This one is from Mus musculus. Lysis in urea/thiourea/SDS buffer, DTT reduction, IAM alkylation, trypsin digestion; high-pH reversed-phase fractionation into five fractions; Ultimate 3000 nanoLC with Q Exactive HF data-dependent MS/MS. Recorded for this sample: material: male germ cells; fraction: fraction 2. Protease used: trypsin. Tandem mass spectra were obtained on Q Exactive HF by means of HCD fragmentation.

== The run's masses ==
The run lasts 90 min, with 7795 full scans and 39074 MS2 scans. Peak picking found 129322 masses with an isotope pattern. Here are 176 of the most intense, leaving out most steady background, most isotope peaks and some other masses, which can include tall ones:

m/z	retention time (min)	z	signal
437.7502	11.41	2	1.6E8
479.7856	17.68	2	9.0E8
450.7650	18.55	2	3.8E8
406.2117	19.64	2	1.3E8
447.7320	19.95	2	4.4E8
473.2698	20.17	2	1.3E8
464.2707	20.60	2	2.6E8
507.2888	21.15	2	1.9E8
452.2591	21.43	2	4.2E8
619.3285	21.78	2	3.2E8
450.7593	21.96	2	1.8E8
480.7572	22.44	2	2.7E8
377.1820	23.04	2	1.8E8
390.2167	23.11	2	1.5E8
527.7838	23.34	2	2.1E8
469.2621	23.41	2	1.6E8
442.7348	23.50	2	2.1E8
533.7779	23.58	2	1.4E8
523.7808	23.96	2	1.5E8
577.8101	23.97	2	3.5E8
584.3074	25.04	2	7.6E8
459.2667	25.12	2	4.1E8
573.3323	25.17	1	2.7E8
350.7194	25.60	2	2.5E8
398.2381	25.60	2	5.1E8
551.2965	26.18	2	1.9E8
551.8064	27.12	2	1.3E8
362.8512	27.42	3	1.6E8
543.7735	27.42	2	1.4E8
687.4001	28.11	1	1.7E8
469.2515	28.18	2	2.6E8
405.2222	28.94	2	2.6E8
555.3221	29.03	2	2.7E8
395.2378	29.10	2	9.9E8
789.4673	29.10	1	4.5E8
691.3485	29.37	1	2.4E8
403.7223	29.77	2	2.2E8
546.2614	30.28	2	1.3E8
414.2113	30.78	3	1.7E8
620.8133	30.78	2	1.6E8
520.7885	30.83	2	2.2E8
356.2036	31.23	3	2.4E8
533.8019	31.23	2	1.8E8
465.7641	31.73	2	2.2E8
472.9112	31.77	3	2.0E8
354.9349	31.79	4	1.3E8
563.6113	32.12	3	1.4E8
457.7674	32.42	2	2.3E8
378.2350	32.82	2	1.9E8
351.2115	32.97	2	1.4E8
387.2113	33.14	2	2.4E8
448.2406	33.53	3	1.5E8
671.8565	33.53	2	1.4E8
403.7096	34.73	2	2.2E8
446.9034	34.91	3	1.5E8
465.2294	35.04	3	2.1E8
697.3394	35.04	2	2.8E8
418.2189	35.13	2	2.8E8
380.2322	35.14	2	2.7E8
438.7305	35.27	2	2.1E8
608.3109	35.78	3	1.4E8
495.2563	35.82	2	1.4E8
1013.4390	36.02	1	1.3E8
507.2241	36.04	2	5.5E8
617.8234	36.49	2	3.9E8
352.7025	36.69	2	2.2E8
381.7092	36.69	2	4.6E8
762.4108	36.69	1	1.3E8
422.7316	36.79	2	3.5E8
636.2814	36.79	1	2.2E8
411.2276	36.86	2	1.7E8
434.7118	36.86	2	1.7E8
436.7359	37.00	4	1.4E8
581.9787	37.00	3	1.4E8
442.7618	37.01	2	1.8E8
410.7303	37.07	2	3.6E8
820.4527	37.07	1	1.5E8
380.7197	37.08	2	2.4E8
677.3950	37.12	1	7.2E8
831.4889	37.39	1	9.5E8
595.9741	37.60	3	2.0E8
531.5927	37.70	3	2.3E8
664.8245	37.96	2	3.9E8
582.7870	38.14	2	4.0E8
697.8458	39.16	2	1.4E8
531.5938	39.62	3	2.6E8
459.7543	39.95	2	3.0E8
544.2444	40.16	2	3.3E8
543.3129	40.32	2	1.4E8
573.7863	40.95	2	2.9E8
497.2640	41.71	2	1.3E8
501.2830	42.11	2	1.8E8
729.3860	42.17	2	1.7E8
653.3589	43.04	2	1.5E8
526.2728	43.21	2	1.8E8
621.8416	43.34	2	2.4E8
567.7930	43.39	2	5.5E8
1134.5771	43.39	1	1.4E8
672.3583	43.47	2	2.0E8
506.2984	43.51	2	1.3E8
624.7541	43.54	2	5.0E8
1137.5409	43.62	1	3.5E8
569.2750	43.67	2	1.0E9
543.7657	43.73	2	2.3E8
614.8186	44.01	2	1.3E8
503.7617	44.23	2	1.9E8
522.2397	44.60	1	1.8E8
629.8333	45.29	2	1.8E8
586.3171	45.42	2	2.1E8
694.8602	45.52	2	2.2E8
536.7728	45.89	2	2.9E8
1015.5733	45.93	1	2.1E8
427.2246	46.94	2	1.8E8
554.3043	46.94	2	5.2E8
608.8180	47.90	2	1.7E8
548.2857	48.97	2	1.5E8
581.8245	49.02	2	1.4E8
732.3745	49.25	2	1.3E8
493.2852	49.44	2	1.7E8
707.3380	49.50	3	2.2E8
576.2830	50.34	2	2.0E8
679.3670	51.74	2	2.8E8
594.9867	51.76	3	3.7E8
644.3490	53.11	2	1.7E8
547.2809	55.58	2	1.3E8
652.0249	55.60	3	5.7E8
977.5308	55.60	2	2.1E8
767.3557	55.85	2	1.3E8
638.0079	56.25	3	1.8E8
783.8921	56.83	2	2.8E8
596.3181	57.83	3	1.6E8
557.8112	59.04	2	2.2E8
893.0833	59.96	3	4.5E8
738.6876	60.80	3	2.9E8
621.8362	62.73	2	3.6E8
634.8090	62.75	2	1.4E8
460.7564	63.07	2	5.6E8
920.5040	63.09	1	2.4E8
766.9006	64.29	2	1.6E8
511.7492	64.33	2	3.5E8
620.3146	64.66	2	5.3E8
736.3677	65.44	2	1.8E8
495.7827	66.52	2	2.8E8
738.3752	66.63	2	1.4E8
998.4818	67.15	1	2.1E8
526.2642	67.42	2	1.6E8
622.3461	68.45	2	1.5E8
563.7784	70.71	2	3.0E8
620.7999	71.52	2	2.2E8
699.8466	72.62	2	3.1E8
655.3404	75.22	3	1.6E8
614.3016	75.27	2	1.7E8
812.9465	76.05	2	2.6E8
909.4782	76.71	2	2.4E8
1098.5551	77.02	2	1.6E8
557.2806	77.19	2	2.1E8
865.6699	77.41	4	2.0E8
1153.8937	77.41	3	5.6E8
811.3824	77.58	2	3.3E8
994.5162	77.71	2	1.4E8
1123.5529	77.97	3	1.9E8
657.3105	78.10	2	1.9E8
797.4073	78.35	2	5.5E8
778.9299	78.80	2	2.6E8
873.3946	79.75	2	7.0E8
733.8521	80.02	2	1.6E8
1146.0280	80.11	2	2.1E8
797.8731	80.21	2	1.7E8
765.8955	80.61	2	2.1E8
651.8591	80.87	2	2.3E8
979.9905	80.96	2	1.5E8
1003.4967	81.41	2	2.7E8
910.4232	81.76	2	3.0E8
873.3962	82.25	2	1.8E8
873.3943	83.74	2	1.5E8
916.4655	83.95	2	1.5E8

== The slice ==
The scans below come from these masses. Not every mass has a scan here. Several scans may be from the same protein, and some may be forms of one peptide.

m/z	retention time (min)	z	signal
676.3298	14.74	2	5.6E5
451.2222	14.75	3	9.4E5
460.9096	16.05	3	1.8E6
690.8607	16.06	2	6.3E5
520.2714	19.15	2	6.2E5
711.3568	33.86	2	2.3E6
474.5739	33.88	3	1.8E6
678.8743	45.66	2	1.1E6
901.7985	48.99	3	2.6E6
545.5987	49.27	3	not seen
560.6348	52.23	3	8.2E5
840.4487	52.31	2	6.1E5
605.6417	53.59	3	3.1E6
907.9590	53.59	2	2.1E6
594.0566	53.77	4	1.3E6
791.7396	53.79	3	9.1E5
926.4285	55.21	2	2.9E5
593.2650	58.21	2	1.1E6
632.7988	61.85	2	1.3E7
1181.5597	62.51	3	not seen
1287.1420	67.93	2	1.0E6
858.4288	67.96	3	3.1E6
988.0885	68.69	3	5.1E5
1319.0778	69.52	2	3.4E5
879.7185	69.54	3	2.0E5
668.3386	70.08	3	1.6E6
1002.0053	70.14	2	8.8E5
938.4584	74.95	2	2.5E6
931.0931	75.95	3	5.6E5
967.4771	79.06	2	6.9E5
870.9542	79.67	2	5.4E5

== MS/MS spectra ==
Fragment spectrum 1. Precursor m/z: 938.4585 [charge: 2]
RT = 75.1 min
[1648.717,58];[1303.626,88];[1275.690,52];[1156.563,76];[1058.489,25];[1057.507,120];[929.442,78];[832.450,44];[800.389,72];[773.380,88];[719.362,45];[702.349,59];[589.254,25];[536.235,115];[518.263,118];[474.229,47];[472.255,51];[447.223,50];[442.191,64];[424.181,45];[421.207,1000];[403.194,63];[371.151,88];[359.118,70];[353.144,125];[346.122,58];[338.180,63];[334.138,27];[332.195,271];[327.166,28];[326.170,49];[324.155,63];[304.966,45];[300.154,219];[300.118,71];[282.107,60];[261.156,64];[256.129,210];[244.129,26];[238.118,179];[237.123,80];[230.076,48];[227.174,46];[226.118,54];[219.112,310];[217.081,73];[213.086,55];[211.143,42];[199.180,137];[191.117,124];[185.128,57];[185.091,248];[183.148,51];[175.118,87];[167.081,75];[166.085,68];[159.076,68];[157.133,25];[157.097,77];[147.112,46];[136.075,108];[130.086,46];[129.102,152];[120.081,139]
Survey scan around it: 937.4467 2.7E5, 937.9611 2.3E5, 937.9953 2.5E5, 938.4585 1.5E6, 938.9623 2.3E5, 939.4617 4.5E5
Proposed sequence: LISEEFVQEGYLEYR via the M+1 peak (0.99)
Source protein: MAGE family member A6 (Magea6, O89010)
Ion assignments: [(175.118, "y1"), (338.180, "y2"), (800.389, "y6"), (929.442, "y7"), (1057.507, "y8"), (1156.563, "y9"), (1303.626, "y10"), (1648.717, "y13"), (227.174, "b2"), (719.362, "b6"), (1058.489, "b9-NH3"), (199.180, "a2"), (120.081, "F immonium"), (136.075, "Y immonium")]

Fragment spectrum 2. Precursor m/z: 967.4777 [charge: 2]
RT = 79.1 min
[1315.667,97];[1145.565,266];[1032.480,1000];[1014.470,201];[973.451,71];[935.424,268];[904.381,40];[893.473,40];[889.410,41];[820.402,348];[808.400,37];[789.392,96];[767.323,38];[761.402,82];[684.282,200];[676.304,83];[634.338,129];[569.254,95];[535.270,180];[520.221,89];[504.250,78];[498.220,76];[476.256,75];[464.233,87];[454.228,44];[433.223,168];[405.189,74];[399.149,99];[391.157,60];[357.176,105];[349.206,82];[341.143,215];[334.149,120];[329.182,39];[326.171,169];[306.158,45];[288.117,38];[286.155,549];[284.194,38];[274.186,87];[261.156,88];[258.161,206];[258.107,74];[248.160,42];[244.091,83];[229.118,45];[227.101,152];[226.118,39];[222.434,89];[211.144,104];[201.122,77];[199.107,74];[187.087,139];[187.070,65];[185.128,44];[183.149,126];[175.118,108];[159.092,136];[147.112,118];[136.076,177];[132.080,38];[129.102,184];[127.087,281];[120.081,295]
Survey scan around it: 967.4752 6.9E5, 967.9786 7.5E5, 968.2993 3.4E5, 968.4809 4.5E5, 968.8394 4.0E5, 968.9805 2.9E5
Proposed sequence: VWFADGILPN(+0.98)GEVADTTK (0.99)
Source protein: Zinc finger FYVE domain-containing protein 16 (Zfyve16, Q80U44)
Ion assignments: [(147.112, "y1"), (248.160, "y2"), (349.206, "y3"), (464.233, "y4"), (535.270, "y5"), (634.338, "y6"), (820.402, "y8"), (935.424, "y9"), (1032.480, "y10"), (1145.565, "y11"), (1315.667, "y13"), (286.155, "b2"), (433.223, "b3"), (676.304, "b6"), (789.392, "b7"), (129.102, "y1-H2O"), (1014.470, "y10-H2O"), (258.161, "a2"), (183.149, "internal LP-CO"), (187.070, "internal AD"), (201.122, "internal EV-CO"), (211.144, "internal LP"), (229.118, "internal EV"), (244.091, "internal ADG"), (284.194, "internal GIL"), (288.117, "internal ADT"), (326.171, "internal LPN(+0.98)"), (357.176, "internal ADGI"), (391.157, "internal FADG"), (399.149, "internal PN(+0.98)GE"), (405.189, "internal WFA"), (498.220, "internal PN(+0.98)GEV"), (569.254, "internal PN(+0.98)GEVA"), (120.081, "F immonium"), (159.092, "W immonium")]

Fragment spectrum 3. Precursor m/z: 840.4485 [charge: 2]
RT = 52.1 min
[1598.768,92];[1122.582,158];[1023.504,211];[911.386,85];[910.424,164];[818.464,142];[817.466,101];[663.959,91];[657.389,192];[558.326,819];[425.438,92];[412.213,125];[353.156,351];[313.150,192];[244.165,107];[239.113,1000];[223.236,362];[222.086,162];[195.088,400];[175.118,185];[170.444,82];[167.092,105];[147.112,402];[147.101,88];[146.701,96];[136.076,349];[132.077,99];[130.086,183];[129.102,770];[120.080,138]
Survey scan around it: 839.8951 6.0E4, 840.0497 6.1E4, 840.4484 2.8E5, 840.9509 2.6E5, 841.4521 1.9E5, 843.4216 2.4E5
Proposed sequence: THNLDSELIVPTNVK (0.90)
Source protein: PH-interacting protein (Phip, Q8VDD9)
Ion assignments: [(147.112, "y1"), (558.326, "y5"), (657.389, "y6"), (239.113, "b2"), (353.156, "b3"), (910.424, "b8"), (1023.504, "b9"), (1122.582, "b10"), (129.102, "y1-H2O"), (130.086, "y1-NH3"), (313.150, "internal PTN")]

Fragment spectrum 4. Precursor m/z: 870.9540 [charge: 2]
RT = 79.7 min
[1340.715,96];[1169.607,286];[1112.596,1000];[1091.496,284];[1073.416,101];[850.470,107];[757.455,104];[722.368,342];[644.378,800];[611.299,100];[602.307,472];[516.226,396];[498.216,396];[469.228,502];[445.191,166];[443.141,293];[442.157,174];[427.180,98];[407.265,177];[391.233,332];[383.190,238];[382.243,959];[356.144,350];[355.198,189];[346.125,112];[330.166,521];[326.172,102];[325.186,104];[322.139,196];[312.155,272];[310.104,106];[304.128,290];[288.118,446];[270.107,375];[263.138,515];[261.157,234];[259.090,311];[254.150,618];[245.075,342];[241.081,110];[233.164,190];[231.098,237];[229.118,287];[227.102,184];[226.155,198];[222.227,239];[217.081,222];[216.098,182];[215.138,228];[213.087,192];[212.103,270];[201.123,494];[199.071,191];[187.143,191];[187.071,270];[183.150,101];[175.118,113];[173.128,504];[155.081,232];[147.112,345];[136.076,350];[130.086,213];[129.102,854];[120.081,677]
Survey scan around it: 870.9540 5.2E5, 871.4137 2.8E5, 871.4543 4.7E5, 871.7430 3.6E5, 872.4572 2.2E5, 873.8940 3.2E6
Proposed sequence: ADTLDLPEELPGVKPF (0.99)
Source protein: Methylmalonyl-CoA mutase, mitochondrial (Mmut, P16332)
Ion assignments: [(263.138, "y2"), (391.233, "y3"), (644.378, "y6"), (757.455, "y7"), (1112.596, "y10"), (1340.715, "y12"), (187.071, "b2"), (288.118, "b3"), (516.226, "b5"), (270.107, "b3-H2O"), (383.190, "b4-H2O"), (498.216, "b5-H2O"), (611.299, "b6-H2O"), (254.150, "internal PGV"), (312.155, "internal DTL-H2O"), (326.172, "internal DLP"), (330.166, "internal DTL"), (356.144, "internal PEE"), (382.243, "internal PGVK"), (445.191, "internal DTLD"), (469.228, "internal LPEE"), (120.081, "F immonium")]

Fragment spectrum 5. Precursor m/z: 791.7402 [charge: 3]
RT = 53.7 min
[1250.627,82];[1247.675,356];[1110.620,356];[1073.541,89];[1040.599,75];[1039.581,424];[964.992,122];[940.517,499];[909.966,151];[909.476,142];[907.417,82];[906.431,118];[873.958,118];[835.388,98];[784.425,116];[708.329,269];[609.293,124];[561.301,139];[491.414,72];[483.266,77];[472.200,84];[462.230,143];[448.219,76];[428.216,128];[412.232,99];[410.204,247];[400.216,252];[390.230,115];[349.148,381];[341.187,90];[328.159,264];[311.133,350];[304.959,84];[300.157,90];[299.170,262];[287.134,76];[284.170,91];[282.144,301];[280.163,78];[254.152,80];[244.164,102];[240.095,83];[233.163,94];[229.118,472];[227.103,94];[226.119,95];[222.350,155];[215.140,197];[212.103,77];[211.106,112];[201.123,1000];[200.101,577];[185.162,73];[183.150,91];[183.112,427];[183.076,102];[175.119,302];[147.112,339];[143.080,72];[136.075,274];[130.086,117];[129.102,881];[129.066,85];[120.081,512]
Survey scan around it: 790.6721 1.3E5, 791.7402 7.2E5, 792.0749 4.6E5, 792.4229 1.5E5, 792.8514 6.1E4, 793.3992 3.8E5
Proposed sequence: EVAQQAVDADVHAVGVSTLAAGHK (0.99)
Source protein: Methylmalonyl-CoA mutase, mitochondrial (Mmut, P16332)
Ion assignments: [(147.112, "y1"), (284.170, "y2"), (341.187, "y3"), (412.232, "y4"), (483.266, "y5"), (784.425, "y8"), (940.517, "y10"), (1039.581, "y11"), (1110.620, "y12"), (1247.675, "y13"), (873.958, "y18 2+"), (909.476, "y19 2+"), (229.118, "b2"), (300.157, "b3"), (428.216, "b4"), (129.102, "y1-H2O"), (130.086, "y1-NH3"), (964.992, "y20-NH3 2+"), (211.106, "b2-H2O"), (282.144, "b3-H2O"), (410.204, "b4-H2O"), (609.293, "b6-H2O"), (201.123, "a2"), (400.216, "a4"), (129.066, "internal AG"), (143.080, "internal AA"), (200.101, "internal AQ"), (215.140, "internal TL"), (299.170, "internal VAQ"), (328.159, "internal AQQ")]

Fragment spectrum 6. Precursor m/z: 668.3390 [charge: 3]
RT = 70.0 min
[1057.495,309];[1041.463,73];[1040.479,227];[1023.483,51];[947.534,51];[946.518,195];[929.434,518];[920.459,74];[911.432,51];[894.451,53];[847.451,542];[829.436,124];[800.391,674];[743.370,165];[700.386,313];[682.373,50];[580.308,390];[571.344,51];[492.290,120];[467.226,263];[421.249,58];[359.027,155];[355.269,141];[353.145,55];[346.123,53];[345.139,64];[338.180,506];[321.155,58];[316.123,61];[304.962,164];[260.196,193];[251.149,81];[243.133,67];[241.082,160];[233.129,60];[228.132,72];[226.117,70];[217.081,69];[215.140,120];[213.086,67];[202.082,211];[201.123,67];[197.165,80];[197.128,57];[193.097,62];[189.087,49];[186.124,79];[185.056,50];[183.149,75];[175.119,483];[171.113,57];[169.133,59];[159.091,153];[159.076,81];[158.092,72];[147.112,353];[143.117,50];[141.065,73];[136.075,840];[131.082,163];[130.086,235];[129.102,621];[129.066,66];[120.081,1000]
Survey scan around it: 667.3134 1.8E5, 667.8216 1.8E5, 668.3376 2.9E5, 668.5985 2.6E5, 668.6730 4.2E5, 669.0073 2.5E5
Proposed sequence: KLISEEFVQEGYLEYR (0.99)
Source protein: MAGE family member A6 (Magea6, O89010)
Ion assignments: [(175.119, "y1"), (338.180, "y2"), (467.226, "y3"), (580.308, "y4"), (743.370, "y5"), (800.391, "y6"), (929.434, "y7"), (1057.495, "y8"), (355.269, "b3"), (571.344, "b5"), (700.386, "b6"), (847.451, "b7"), (946.518, "b8"), (158.092, "y1-NH3"), (321.155, "y2-NH3"), (911.432, "y7-H2O"), (169.133, "b3-H2O 2+"), (682.373, "b6-H2O"), (829.436, "b7-H2O"), (189.087, "internal SE-CO"), (201.123, "internal IS"), (215.140, "internal LE-CO"), (217.081, "internal SE"), (228.132, "internal VQ"), (243.133, "internal LE"), (346.123, "internal SEE"), (120.081, "F immonium"), (136.075, "Y immonium")]

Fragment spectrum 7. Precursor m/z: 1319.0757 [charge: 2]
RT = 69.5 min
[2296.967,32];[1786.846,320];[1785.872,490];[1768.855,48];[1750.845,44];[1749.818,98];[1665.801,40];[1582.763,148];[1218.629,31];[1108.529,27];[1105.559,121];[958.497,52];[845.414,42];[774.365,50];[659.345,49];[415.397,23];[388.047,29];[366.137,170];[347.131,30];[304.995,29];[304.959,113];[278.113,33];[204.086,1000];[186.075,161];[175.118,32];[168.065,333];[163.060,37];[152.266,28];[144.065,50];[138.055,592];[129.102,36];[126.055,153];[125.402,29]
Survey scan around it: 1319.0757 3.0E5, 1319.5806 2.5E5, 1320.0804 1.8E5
Proposed sequence: N(+1054.37)YSIFLADINQER (0.90)
Source protein: Palmitoyl-protein thioesterase 1 (Ppt1, O88531)
Ion assignments: [(175.118, "y1"), (659.345, "y5"), (774.365, "y6"), (845.414, "y7"), (958.497, "y8"), (1105.559, "y9"), (1218.629, "y10"), (278.113, "b2"), (347.131, "b3-H2O"), (138.055, "HexNAc fragment"), (144.065, "HexNAc fragment"), (168.065, "HexNAc-2H2O"), (186.075, "HexNAc-H2O"), (204.086, "HexNAc"), (366.137, "HexHexNAc"), (1582.763, "Y0"), (1785.872, "Y1")]

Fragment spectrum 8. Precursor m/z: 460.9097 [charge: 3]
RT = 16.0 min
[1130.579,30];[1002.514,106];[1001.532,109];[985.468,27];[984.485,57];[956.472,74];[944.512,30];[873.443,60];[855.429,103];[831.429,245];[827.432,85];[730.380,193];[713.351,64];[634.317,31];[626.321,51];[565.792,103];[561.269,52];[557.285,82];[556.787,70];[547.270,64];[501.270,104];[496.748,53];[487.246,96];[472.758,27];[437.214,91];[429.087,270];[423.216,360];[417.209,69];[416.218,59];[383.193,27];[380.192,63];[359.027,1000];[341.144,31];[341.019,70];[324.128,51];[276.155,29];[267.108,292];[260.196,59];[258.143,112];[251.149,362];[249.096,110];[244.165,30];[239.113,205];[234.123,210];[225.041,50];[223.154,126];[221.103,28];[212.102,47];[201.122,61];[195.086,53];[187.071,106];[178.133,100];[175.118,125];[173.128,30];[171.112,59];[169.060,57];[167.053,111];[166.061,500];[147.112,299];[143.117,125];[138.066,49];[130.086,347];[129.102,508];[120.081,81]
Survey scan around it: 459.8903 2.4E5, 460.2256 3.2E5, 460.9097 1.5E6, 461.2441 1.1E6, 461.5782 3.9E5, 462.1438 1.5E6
Proposed sequence: IHEGLTSRPNEK (0.99)
Source protein: Zinc finger FYVE domain-containing protein 16 (Zfyve16, Q80U44)
Ion assignments: [(147.112, "y1"), (276.155, "y2"), (487.246, "y4"), (730.380, "y6"), (831.429, "y7"), (416.218, "y7 2+"), (944.512, "y8"), (472.758, "y8 2+"), (1001.532, "y9"), (501.270, "y9 2+"), (1130.579, "y10"), (565.792, "y10 2+"), (634.317, "y11 2+"), (423.216, "y11 3+"), (251.149, "b2"), (380.192, "b3"), (437.214, "b4"), (129.102, "y1-H2O"), (130.086, "y1-NH3"), (258.143, "y2-H2O"), (626.321, "y5-NH3"), (713.351, "y6-NH3"), (556.787, "y10-H2O 2+"), (557.285, "y10-NH3 2+"), (223.154, "a2"), (324.128, "internal HEG"), (341.144, "internal PNE")]

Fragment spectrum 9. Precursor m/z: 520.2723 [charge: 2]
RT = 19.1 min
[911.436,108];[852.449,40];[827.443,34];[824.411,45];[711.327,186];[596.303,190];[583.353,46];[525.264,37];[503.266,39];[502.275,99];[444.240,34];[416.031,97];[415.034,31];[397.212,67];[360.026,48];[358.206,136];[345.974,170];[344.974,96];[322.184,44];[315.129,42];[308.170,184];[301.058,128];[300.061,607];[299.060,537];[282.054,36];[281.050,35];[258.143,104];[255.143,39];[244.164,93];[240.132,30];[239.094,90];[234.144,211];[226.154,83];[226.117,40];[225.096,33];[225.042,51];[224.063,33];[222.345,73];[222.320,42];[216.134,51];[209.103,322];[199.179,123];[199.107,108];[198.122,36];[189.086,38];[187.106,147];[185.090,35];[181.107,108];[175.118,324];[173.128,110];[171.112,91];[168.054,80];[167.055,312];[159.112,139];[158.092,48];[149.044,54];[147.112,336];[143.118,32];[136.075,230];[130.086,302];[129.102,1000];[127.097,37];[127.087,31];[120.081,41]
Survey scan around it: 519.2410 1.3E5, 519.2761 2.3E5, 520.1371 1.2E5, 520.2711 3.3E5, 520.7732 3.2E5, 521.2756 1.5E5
Proposed sequence: KSLN(+0.98)AGAYSK (0.99)
Source protein: Palmitoyl-protein thioesterase 1 (Ppt1, O88531)
Ion assignments: [(147.112, "y1"), (234.144, "y2"), (397.212, "y3"), (525.264, "y5"), (596.303, "y6"), (711.327, "y7"), (824.411, "y8"), (911.436, "y9"), (216.134, "b2"), (444.240, "b4"), (258.143, "b5 2+"), (129.102, "y1-H2O"), (130.086, "y1-NH3"), (198.122, "b2-H2O"), (199.107, "b2-NH3"), (315.129, "internal N(+0.98)AGA"), (136.075, "Y immonium")]

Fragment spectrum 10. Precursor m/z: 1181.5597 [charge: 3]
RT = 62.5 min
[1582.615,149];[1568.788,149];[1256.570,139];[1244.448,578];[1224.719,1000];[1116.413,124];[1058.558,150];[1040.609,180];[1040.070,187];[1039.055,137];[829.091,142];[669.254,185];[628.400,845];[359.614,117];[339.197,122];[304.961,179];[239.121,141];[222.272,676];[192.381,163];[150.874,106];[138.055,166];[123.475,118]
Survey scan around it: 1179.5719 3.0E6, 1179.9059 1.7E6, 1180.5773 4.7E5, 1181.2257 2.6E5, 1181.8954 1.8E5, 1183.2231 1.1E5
Proposed sequence: SNHSNEC(+57.02)ATDQPLQETQTSSTPSPTTLPISALK via the M+2 peak (0.60)
Source protein: Zinc finger FYVE domain-containing protein 16 (Zfyve16, Q80U44), if the peptide is right
Ion assignments: [(628.400, "y6"), (1224.719, "y12"), (669.254, "b6"), (1116.413, "b10"), (1244.448, "b11")]

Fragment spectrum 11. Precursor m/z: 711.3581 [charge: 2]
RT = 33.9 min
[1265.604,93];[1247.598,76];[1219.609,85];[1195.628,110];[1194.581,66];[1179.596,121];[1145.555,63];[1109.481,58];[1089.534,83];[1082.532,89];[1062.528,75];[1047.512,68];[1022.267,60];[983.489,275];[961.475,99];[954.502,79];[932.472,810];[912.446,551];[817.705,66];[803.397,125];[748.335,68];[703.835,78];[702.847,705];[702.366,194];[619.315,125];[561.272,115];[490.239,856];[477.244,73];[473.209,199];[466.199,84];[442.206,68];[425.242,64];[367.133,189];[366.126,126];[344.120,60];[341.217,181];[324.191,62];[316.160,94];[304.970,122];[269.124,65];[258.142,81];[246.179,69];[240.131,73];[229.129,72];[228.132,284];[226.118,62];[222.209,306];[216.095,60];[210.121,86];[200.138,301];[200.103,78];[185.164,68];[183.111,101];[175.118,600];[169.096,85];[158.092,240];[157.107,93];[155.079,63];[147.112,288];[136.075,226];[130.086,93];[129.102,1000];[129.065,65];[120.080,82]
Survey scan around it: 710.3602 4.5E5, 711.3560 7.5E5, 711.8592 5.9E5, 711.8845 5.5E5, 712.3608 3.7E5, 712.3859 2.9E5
Proposed sequence: RAFDAIESAQSAR (0.99)
Source protein: Intermembrane lipid transfer protein VPS13C (Vps13c, Q8BX70)
Ion assignments: [(175.118, "y1"), (619.315, "y6"), (932.472, "y9"), (1047.512, "y10"), (1194.581, "y11"), (1265.604, "y12"), (490.239, "b4"), (561.272, "b5"), (803.397, "b7"), (961.475, "b9"), (1089.534, "b10"), (1247.598, "b12"), (157.107, "y1-H2O"), (158.092, "y1-NH3"), (229.129, "y2-NH3"), (316.160, "y3-NH3"), (473.209, "b4-NH3"), (1219.609, "a12"), (702.366, "p-H2O 2+"), (702.847, "p-NH3 2+"), (200.103, "internal AQ"), (216.095, "internal QS"), (120.080, "F immonium")]

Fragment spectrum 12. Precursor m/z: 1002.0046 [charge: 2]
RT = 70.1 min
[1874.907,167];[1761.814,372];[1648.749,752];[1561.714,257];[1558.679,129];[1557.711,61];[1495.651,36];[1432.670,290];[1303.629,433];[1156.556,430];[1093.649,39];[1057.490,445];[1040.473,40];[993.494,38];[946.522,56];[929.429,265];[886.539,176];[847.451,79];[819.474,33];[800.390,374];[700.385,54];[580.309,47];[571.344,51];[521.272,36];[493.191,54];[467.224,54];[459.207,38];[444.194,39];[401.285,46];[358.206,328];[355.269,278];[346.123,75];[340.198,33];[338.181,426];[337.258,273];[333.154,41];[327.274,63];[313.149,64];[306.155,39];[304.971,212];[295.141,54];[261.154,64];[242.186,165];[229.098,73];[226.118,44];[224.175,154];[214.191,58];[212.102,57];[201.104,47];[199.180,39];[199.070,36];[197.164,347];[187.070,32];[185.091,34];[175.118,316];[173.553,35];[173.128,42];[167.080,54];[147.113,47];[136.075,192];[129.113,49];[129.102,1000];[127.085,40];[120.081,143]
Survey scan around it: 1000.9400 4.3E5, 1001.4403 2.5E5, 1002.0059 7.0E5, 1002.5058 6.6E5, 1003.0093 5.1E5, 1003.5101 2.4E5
Same neutral mass as scan 6, at another charge and at about the same time. The peaks in common include that scan's b8, y1, y2, y3, y4, y6, y7 and y8.
Proposed sequence: KLISEEFVQEGYLEYR (0.99)
Source protein: MAGE family member A6 (Magea6, O89010)
Ion assignments: [(175.118, "y1"), (338.181, "y2"), (467.224, "y3"), (580.309, "y4"), (800.390, "y6"), (929.429, "y7"), (1057.490, "y8"), (1156.556, "y9"), (1303.629, "y10"), (1432.670, "y11"), (1561.714, "y12"), (1648.749, "y13"), (1761.814, "y14"), (1874.907, "y15"), (242.186, "b2"), (355.269, "b3"), (571.344, "b5"), (700.385, "b6"), (847.451, "b7"), (946.522, "b8"), (1040.473, "y8-NH3"), (224.175, "b2-H2O"), (337.258, "b3-H2O"), (214.191, "a2"), (327.274, "a3"), (993.494, "p-NH3 2+"), (187.070, "internal EG"), (346.123, "internal SEE"), (459.207, "internal ISEE"), (493.191, "internal SEEF"), (120.081, "F immonium"), (129.113, "R immonium"), (136.075, "Y immonium")]

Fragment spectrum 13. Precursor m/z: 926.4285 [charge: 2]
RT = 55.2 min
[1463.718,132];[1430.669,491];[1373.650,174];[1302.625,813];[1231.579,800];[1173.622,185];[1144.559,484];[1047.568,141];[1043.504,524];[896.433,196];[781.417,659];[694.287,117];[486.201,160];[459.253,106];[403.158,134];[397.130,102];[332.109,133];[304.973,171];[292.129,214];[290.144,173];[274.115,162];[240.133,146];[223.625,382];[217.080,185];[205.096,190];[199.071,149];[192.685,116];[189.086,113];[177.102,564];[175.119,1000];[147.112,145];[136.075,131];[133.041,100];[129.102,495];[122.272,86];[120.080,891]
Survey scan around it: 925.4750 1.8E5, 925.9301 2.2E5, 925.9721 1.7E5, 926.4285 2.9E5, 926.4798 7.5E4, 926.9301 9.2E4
Proposed sequence: GFSEGAASTFDYSLKDR via the M+1 peak (0.99)
Source protein: Intermembrane lipid transfer protein VPS13C (Vps13c, Q8BX70)
Ion assignments: [(175.119, "y1"), (290.144, "y2"), (781.417, "y6"), (896.433, "y7"), (1043.504, "y8"), (1144.559, "y9"), (1231.579, "y10"), (1302.625, "y11"), (1373.650, "y12"), (1430.669, "y13"), (205.096, "b2"), (292.129, "b3"), (274.115, "b3-H2O"), (403.158, "b4-H2O"), (177.102, "a2"), (189.086, "internal ST"), (199.071, "internal SE-H2O"), (217.080, "internal SE"), (120.080, "F immonium"), (136.075, "Y immonium")]

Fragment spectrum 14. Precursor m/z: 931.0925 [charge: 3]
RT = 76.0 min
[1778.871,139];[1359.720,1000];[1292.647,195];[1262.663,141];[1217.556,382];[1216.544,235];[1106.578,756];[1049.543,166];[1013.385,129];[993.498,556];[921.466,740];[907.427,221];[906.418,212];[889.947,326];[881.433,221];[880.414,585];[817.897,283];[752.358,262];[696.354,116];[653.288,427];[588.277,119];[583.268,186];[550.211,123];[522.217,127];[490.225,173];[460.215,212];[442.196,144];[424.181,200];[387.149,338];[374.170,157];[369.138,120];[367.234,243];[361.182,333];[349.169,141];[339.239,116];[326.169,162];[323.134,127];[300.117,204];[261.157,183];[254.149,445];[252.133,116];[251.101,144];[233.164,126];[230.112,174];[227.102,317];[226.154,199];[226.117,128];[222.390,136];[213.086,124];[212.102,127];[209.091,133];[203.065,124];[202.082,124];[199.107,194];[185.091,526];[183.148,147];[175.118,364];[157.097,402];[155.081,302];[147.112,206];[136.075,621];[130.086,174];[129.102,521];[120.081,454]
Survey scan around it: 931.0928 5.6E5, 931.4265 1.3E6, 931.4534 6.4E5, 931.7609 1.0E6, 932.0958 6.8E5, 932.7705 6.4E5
Proposed sequence: SPSDYSNFDPEFLNEKPQLSFSDK (0.90)
Source protein: Protein kinase C delta type (Prkcd, P28867)
Ion assignments: [(147.112, "y1"), (349.169, "y3"), (583.268, "y5"), (696.354, "y6"), (921.466, "y8"), (1292.647, "y11"), (1778.871, "y15"), (889.947, "y15 2+"), (185.091, "b2"), (387.149, "b4"), (550.211, "b5"), (1013.385, "b9"), (129.102, "y1-H2O"), (130.086, "y1-NH3"), (881.433, "y15-NH3 2+"), (369.138, "b4-H2O"), (157.097, "a2"), (522.217, "a5"), (300.117, "internal PSD"), (374.170, "internal PEF"), (120.081, "F immonium"), (136.075, "Y immonium")]

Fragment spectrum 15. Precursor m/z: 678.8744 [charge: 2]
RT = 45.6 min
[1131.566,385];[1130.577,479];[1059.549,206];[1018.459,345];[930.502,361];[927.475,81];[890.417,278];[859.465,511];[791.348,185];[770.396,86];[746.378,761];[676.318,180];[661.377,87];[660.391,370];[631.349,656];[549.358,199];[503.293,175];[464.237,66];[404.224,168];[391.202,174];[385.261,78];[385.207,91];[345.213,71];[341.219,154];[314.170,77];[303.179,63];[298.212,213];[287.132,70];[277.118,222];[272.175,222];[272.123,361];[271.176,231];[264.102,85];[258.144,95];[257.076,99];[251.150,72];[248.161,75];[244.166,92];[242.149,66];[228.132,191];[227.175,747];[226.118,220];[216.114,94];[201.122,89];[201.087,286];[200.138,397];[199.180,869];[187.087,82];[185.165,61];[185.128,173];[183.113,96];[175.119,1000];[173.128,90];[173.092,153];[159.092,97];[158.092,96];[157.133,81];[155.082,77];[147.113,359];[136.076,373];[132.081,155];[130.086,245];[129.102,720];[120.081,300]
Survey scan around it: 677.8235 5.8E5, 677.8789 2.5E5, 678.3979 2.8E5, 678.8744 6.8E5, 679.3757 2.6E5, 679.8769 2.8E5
Proposed sequence: LLAEALN(+0.98)QVTQR (0.99)
Source protein: Protein kinase C delta type (Prkcd, P28867)
Ion assignments: [(175.119, "y1"), (303.179, "y2"), (404.224, "y3"), (503.293, "y4"), (631.349, "y5"), (746.378, "y6"), (859.465, "y7"), (930.502, "y8"), (1059.549, "y9"), (1130.577, "y10"), (227.175, "b2"), (298.212, "b3"), (158.092, "y1-NH3"), (199.180, "a2"), (157.133, "internal LA-CO"), (173.092, "internal AE-CO"), (173.128, "internal VT-CO"), (183.113, "internal VT-H2O"), (185.128, "internal LA"), (200.138, "internal QV-CO"), (201.087, "internal AE"), (201.122, "internal VT"), (228.132, "internal QV"), (272.123, "internal AEA"), (314.170, "internal LAE"), (385.207, "internal LAEA")]

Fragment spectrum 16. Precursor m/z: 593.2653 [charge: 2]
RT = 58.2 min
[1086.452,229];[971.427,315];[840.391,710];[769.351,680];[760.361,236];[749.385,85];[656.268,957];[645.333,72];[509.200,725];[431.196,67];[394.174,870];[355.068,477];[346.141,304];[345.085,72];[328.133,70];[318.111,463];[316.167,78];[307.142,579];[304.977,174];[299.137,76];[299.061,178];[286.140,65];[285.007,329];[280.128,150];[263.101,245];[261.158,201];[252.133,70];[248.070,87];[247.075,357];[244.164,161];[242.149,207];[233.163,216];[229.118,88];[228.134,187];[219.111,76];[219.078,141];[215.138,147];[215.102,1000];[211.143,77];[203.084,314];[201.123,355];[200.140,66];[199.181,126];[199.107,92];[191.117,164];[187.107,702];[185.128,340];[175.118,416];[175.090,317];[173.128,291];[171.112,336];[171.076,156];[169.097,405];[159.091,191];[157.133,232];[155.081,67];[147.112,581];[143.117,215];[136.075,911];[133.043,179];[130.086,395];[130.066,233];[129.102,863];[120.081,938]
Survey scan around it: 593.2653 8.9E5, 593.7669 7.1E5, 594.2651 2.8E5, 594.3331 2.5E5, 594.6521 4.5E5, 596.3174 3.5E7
Proposed sequence: VDMALFDSC(+57.02)K (0.99)
Source protein: Zinc finger FYVE domain-containing protein 16 (Zfyve16, Q80U44)
Ion assignments: [(147.112, "y1"), (307.142, "y2"), (394.174, "y3"), (509.200, "y4"), (656.268, "y5"), (769.351, "y6"), (840.391, "y7"), (971.427, "y8"), (1086.452, "y9"), (215.102, "b2"), (346.141, "b3"), (129.102, "y1-H2O"), (130.086, "y1-NH3"), (328.133, "b3-H2O"), (187.107, "a2"), (157.133, "internal AL-CO"), (175.090, "internal MA-CO"), (185.128, "internal AL"), (203.084, "internal MA"), (219.078, "internal DM-CO"), (233.163, "internal LF-CO"), (247.075, "internal DM"), (248.070, "internal SC(+57.02)"), (261.158, "internal LF"), (263.101, "internal FD"), (316.167, "internal MAL"), (318.111, "internal DMA"), (431.196, "internal DMAL"), (120.081, "F immonium"), (133.043, "C(cam) immonium")]

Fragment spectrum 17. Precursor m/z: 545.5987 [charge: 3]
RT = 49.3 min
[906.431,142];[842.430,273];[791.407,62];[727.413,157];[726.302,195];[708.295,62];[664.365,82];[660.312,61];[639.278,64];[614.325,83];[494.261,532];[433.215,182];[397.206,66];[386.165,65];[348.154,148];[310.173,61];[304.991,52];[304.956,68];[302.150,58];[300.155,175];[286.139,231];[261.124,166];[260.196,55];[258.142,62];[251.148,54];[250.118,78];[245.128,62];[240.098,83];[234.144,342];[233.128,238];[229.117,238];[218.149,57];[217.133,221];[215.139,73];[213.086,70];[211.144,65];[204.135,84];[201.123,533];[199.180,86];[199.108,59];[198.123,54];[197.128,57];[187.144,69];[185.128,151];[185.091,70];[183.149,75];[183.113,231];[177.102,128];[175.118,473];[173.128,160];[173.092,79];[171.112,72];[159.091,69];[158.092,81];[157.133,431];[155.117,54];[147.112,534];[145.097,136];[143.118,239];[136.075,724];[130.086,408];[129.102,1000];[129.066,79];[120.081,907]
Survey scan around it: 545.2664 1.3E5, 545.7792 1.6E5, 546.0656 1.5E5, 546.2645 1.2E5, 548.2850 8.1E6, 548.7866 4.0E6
Proposed sequence: ATEEHASPFGIPYSK via the M+1 peak (0.99)
Source protein: Protein FAM83G (Fam83g, Q5SWY7)
Ion assignments: [(147.112, "y1"), (234.144, "y2"), (397.206, "y3"), (199.108, "y3 2+"), (494.261, "y4"), (664.365, "y6"), (173.092, "b2"), (639.278, "b6"), (726.302, "b7"), (129.102, "y1-H2O"), (130.086, "y1-NH3"), (708.295, "b7-H2O"), (145.097, "a2"), (302.150, "internal PFG"), (348.154, "internal PYS"), (120.081, "F immonium"), (136.075, "Y immonium")]

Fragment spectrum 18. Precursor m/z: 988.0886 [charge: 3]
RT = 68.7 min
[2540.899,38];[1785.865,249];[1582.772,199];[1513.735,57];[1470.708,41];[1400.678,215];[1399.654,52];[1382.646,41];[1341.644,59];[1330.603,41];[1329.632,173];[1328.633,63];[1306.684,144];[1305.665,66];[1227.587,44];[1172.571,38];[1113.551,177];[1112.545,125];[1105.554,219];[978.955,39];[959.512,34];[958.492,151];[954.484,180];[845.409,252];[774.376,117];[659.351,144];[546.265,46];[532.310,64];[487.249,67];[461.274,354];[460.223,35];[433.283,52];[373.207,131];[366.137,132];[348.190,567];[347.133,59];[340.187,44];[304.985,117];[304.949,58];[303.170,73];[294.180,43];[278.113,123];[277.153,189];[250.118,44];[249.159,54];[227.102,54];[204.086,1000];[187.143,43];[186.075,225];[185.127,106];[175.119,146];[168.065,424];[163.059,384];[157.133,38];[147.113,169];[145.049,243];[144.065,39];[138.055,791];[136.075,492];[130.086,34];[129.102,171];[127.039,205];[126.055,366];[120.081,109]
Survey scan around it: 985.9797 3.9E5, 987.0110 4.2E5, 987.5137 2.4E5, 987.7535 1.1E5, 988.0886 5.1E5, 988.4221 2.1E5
Proposed sequence: N(+1378.48)YSIFLADINQER via the M+1 peak (0.90)
Source protein: Palmitoyl-protein thioesterase 1 (Ppt1, O88531)
Ion assignments: [(175.119, "y1"), (546.265, "y4"), (659.351, "y5"), (774.376, "y6"), (845.409, "y7"), (958.492, "y8"), (1105.554, "y9"), (1305.665, "y11"), (278.113, "b2"), (347.133, "b3-H2O"), (460.223, "b4-H2O"), (250.118, "a2"), (138.055, "HexNAc fragment"), (144.065, "HexNAc fragment"), (168.065, "HexNAc-2H2O"), (186.075, "HexNAc-H2O"), (204.086, "HexNAc"), (366.137, "HexHexNAc"), (1582.772, "Y0"), (1785.865, "Y1"), (157.133, "internal LA-CO"), (185.127, "internal LA"), (348.190, "internal SIF"), (461.274, "internal SIFL"), (120.081, "F immonium"), (136.075, "Y immonium")]

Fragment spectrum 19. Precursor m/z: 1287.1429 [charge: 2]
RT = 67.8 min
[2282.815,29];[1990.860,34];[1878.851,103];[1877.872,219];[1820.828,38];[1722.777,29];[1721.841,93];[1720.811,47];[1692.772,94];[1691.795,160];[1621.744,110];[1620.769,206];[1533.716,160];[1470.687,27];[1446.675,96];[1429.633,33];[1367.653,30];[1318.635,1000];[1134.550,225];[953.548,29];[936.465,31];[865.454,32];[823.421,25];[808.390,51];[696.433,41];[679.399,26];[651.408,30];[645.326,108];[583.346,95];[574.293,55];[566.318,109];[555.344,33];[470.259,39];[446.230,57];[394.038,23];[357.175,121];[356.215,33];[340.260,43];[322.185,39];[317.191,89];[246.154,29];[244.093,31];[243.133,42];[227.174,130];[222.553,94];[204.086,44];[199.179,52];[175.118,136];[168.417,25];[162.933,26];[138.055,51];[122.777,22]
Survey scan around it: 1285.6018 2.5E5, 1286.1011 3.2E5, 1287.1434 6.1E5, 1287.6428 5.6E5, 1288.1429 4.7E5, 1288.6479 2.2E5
Proposed sequence: ILLENLGEASSQPSPTQYAQEAAR (0.99)
Source protein: Intermembrane lipid transfer protein VPS13C (Vps13c, Q8BX70)
Ion assignments: [(175.118, "y1"), (246.154, "y2"), (317.191, "y3"), (446.230, "y4"), (574.293, "y5"), (645.326, "y6"), (808.390, "y7"), (936.465, "y8"), (1134.550, "y10"), (1318.635, "y12"), (1446.675, "y13"), (1533.716, "y14"), (1620.769, "y15"), (1691.795, "y16"), (1820.828, "y17"), (1877.872, "y18"), (227.174, "b2"), (340.260, "b3"), (583.346, "b5"), (696.433, "b6"), (953.548, "b9"), (566.318, "b5-NH3"), (679.399, "b6-NH3"), (865.454, "b8-NH3"), (199.179, "a2"), (243.133, "internal LE"), (244.093, "internal EN"), (356.215, "internal LLE"), (357.175, "internal LEN"), (470.259, "internal LLEN")]

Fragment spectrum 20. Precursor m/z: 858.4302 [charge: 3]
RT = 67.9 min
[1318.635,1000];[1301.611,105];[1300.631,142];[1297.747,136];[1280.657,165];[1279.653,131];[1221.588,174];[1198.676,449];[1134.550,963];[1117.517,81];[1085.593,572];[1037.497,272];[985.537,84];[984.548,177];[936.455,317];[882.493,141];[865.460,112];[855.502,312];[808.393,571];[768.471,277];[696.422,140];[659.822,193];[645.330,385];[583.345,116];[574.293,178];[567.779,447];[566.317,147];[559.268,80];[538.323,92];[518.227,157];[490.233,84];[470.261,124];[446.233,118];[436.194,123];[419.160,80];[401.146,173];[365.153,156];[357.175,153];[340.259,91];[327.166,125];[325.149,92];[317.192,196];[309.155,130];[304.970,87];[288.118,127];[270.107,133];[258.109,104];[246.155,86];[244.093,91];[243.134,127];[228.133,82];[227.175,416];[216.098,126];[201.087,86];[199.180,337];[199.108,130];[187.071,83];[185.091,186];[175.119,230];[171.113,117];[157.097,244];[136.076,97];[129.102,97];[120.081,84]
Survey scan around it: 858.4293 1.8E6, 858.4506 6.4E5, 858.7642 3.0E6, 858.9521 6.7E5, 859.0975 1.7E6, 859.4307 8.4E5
The same neutral mass as scan 19, in a different charge state and at about the same time. The peaks in common include that scan's y3, y4, y5, y6, y7, y8, y10 and y12.
Proposed sequence: ILLENLGEASSQPSPTQYAQEAAR (0.99)
Source protein: Intermembrane lipid transfer protein VPS13C (Vps13c, Q8BX70)
Ion assignments: [(175.119, "y1"), (246.155, "y2"), (317.192, "y3"), (446.233, "y4"), (574.293, "y5"), (645.330, "y6"), (808.393, "y7"), (936.455, "y8"), (1037.497, "y9"), (1134.550, "y10"), (567.779, "y10 2+"), (1221.588, "y11"), (1318.635, "y12"), (659.822, "y12 2+"), (1117.517, "y21 2+"), (227.175, "b2"), (340.259, "b3"), (583.345, "b5"), (696.422, "b6"), (882.493, "b8"), (559.268, "y10-NH3 2+"), (1300.631, "y12-H2O"), (1301.611, "y12-NH3"), (566.317, "b5-NH3"), (865.460, "b8-NH3"), (199.180, "a2"), (157.097, "internal PS-CO"), (171.113, "internal LG"), (185.091, "internal PS"), (187.071, "internal GE"), (199.108, "internal PT"), (216.098, "internal SQ"), (228.133, "internal NL"), (243.134, "internal LE"), (244.093, "internal EN"), (258.109, "internal QE"), (309.155, "internal PTQ-H2O"), (327.166, "internal PTQ"), (357.175, "internal LEN"), (470.261, "internal LLEN"), (136.076, "Y immonium")]
Looks chimeric with: EASMVITESPAALQLR (2+, m/z 858.45): b2 201.087, b3 288.118, b4 419.160, b5 518.227, y7 768.471, y8 855.502, y9 984.548, y10 1085.593, y11 1198.676, y12 1297.747

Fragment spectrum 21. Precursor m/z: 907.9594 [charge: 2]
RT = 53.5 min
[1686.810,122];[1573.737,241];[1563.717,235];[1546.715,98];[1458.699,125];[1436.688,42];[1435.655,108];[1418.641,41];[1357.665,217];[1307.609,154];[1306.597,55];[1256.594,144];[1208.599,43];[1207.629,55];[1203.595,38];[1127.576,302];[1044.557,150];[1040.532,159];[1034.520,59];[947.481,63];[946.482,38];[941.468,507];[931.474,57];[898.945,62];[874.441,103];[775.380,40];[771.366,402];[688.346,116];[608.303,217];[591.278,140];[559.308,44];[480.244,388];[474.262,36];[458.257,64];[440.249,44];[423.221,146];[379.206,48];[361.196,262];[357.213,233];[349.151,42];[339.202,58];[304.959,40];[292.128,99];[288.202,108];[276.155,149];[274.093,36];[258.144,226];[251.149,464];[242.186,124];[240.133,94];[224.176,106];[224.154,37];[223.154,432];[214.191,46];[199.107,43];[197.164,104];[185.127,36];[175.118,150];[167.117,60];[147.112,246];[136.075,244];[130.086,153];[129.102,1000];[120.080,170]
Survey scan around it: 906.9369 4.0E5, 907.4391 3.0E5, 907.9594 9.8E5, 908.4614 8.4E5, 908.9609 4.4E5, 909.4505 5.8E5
Proposed sequence: KLDTTESVGIYQGFEK (0.99)
Source protein: Protein kinase C delta type (Prkcd, P28867)
Ion assignments: [(147.112, "y1"), (276.155, "y2"), (423.221, "y3"), (480.244, "y4"), (608.303, "y5"), (771.366, "y6"), (941.468, "y8"), (1040.532, "y9"), (1127.576, "y10"), (1256.594, "y11"), (1357.665, "y12"), (1458.699, "y13"), (1573.737, "y14"), (1686.810, "y15"), (242.186, "b2"), (357.213, "b3"), (458.257, "b4"), (559.308, "b5"), (688.346, "b6"), (775.380, "b7"), (874.441, "b8"), (931.474, "b9"), (1044.557, "b10"), (1207.629, "b11"), (129.102, "y1-H2O"), (130.086, "y1-NH3"), (258.144, "y2-H2O"), (591.278, "y5-NH3"), (224.176, "b2-H2O"), (339.202, "b3-H2O"), (440.249, "b4-H2O"), (214.191, "a2"), (898.945, "p-H2O 2+"), (292.128, "internal YQ"), (349.151, "internal YQG"), (120.080, "F immonium"), (136.075, "Y immonium")]

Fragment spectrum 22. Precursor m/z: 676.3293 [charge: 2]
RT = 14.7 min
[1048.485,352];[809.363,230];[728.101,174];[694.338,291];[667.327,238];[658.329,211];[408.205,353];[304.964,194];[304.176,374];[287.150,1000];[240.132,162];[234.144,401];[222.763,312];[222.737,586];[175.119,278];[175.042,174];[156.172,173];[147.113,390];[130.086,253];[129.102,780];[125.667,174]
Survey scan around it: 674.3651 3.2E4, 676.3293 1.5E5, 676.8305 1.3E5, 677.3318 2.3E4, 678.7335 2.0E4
Proposed sequence: FRPAADGTQSSSK (0.99)
Source protein: Protein FAM83G (Fam83g, Q5SWY7)
Ion assignments: [(147.113, "y1"), (234.144, "y2"), (408.205, "y4"), (694.338, "y7"), (809.363, "y8"), (1048.485, "y11"), (304.176, "b2"), (658.329, "b6"), (129.102, "y1-H2O"), (130.086, "y1-NH3"), (287.150, "b2-NH3"), (667.327, "p-H2O 2+"), (240.132, "internal PAA")]

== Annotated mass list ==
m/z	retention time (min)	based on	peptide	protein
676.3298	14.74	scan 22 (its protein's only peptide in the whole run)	FRPAADGTQSSSK	Fam83g (rests on one peptide)
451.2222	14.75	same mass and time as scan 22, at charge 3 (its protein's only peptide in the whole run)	FRPAADGTQSSSK	Fam83g (rests on one peptide)
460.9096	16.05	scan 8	IHEGLTSRPNEK	Zfyve16
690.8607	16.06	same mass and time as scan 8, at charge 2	IHEGLTSRPNEK	Zfyve16
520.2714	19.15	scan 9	KSLN(+0.98)AGAYSK	Ppt1
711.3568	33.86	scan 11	RAFDAIESAQSAR	Vps13c
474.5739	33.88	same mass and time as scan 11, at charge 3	RAFDAIESAQSAR	Vps13c
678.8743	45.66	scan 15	LLAEALN(+0.98)QVTQR	Prkcd
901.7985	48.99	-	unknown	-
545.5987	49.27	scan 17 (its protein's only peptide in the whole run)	ATEEHASPFGIPYSK via the M+1 peak	Fam83g (rests on one peptide)
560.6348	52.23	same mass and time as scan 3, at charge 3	THNLDSELIVPTNVK	Phip
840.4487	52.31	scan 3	THNLDSELIVPTNVK	Phip
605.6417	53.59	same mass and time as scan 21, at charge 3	KLDTTESVGIYQGFEK	Prkcd
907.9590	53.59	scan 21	KLDTTESVGIYQGFEK	Prkcd
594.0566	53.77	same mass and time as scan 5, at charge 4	EVAQQAVDADVHAVGVSTLAAGHK	Mmut
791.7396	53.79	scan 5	EVAQQAVDADVHAVGVSTLAAGHK	Mmut
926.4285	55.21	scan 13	GFSEGAASTFDYSLKDR via the M+1 peak	Vps13c
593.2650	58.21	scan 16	VDMALFDSC(+57.02)K	Zfyve16
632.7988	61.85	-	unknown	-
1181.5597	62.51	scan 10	SNHSNEC(+57.02)ATDQPLQETQTSSTPSPTTLPISALK via the M+2 peak (uncertain)	Zfyve16, if the peptide is right
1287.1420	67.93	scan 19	ILLENLGEASSQPSPTQYAQEAAR	Vps13c
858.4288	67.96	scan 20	ILLENLGEASSQPSPTQYAQEAAR	Vps13c
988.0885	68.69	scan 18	N(+1378.48)YSIFLADINQER via the M+1 peak	Ppt1
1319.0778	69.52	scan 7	N(+1054.37)YSIFLADINQER	Ppt1
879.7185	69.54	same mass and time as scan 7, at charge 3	N(+1054.37)YSIFLADINQER	Ppt1
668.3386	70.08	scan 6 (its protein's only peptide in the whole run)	KLISEEFVQEGYLEYR	Magea6 (rests on one peptide)
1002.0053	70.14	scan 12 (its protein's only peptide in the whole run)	KLISEEFVQEGYLEYR	Magea6 (rests on one peptide)
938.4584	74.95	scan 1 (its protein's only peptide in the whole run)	LISEEFVQEGYLEYR via the M+1 peak	Magea6 (rests on one peptide)
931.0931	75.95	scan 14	SPSDYSNFDPEFLNEKPQLSFSDK	Prkcd
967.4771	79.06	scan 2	VWFADGILPN(+0.98)GEVADTTK	Zfyve16
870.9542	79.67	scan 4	ADTLDLPEELPGVKPF	Mmut

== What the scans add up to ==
- Scans 1, 6 and 12: 2 peptides of MAGE family member A6 (Magea6, O89010). These scans cover residues 231-246 of its 325 residues.
- Scans 2, 8 and 16: 3 peptides of Zinc finger FYVE domain-containing protein 16 (Zfyve16, Q80U44). These scans cover residues 81-92, 207-216 and 858-875 of its 1528 residues. Scan 10 may belong here too.
- Scans 4 and 5: 2 peptides of Methylmalonyl-CoA mutase, mitochondrial (Mmut, P16332). These scans cover residues 74-89 and 654-677 of its 748 residues.
- Scans 7, 9 and 18: 2 peptides of Palmitoyl-protein thioesterase 1 (Ppt1, O88531). These scans cover residues 165-174 and 197-209 of its 306 residues.
- Scans 11, 13, 19 and 20: 3 peptides of Intermembrane lipid transfer protein VPS13C (Vps13c, Q8BX70). These scans cover residues 1878-1901, 2400-2416 and 3716-3728 of its 3748 residues.
- Scans 14, 15 and 21: 3 peptides of Protein kinase C delta type (Prkcd, P28867). These scans cover residues 286-297, 301-316 and 624-647 of its 674 residues.
- Scans 17 and 22: 2 peptides of Protein FAM83G (Fam83g, Q5SWY7). These scans cover residues 712-724 and 767-781 of its 812 residues.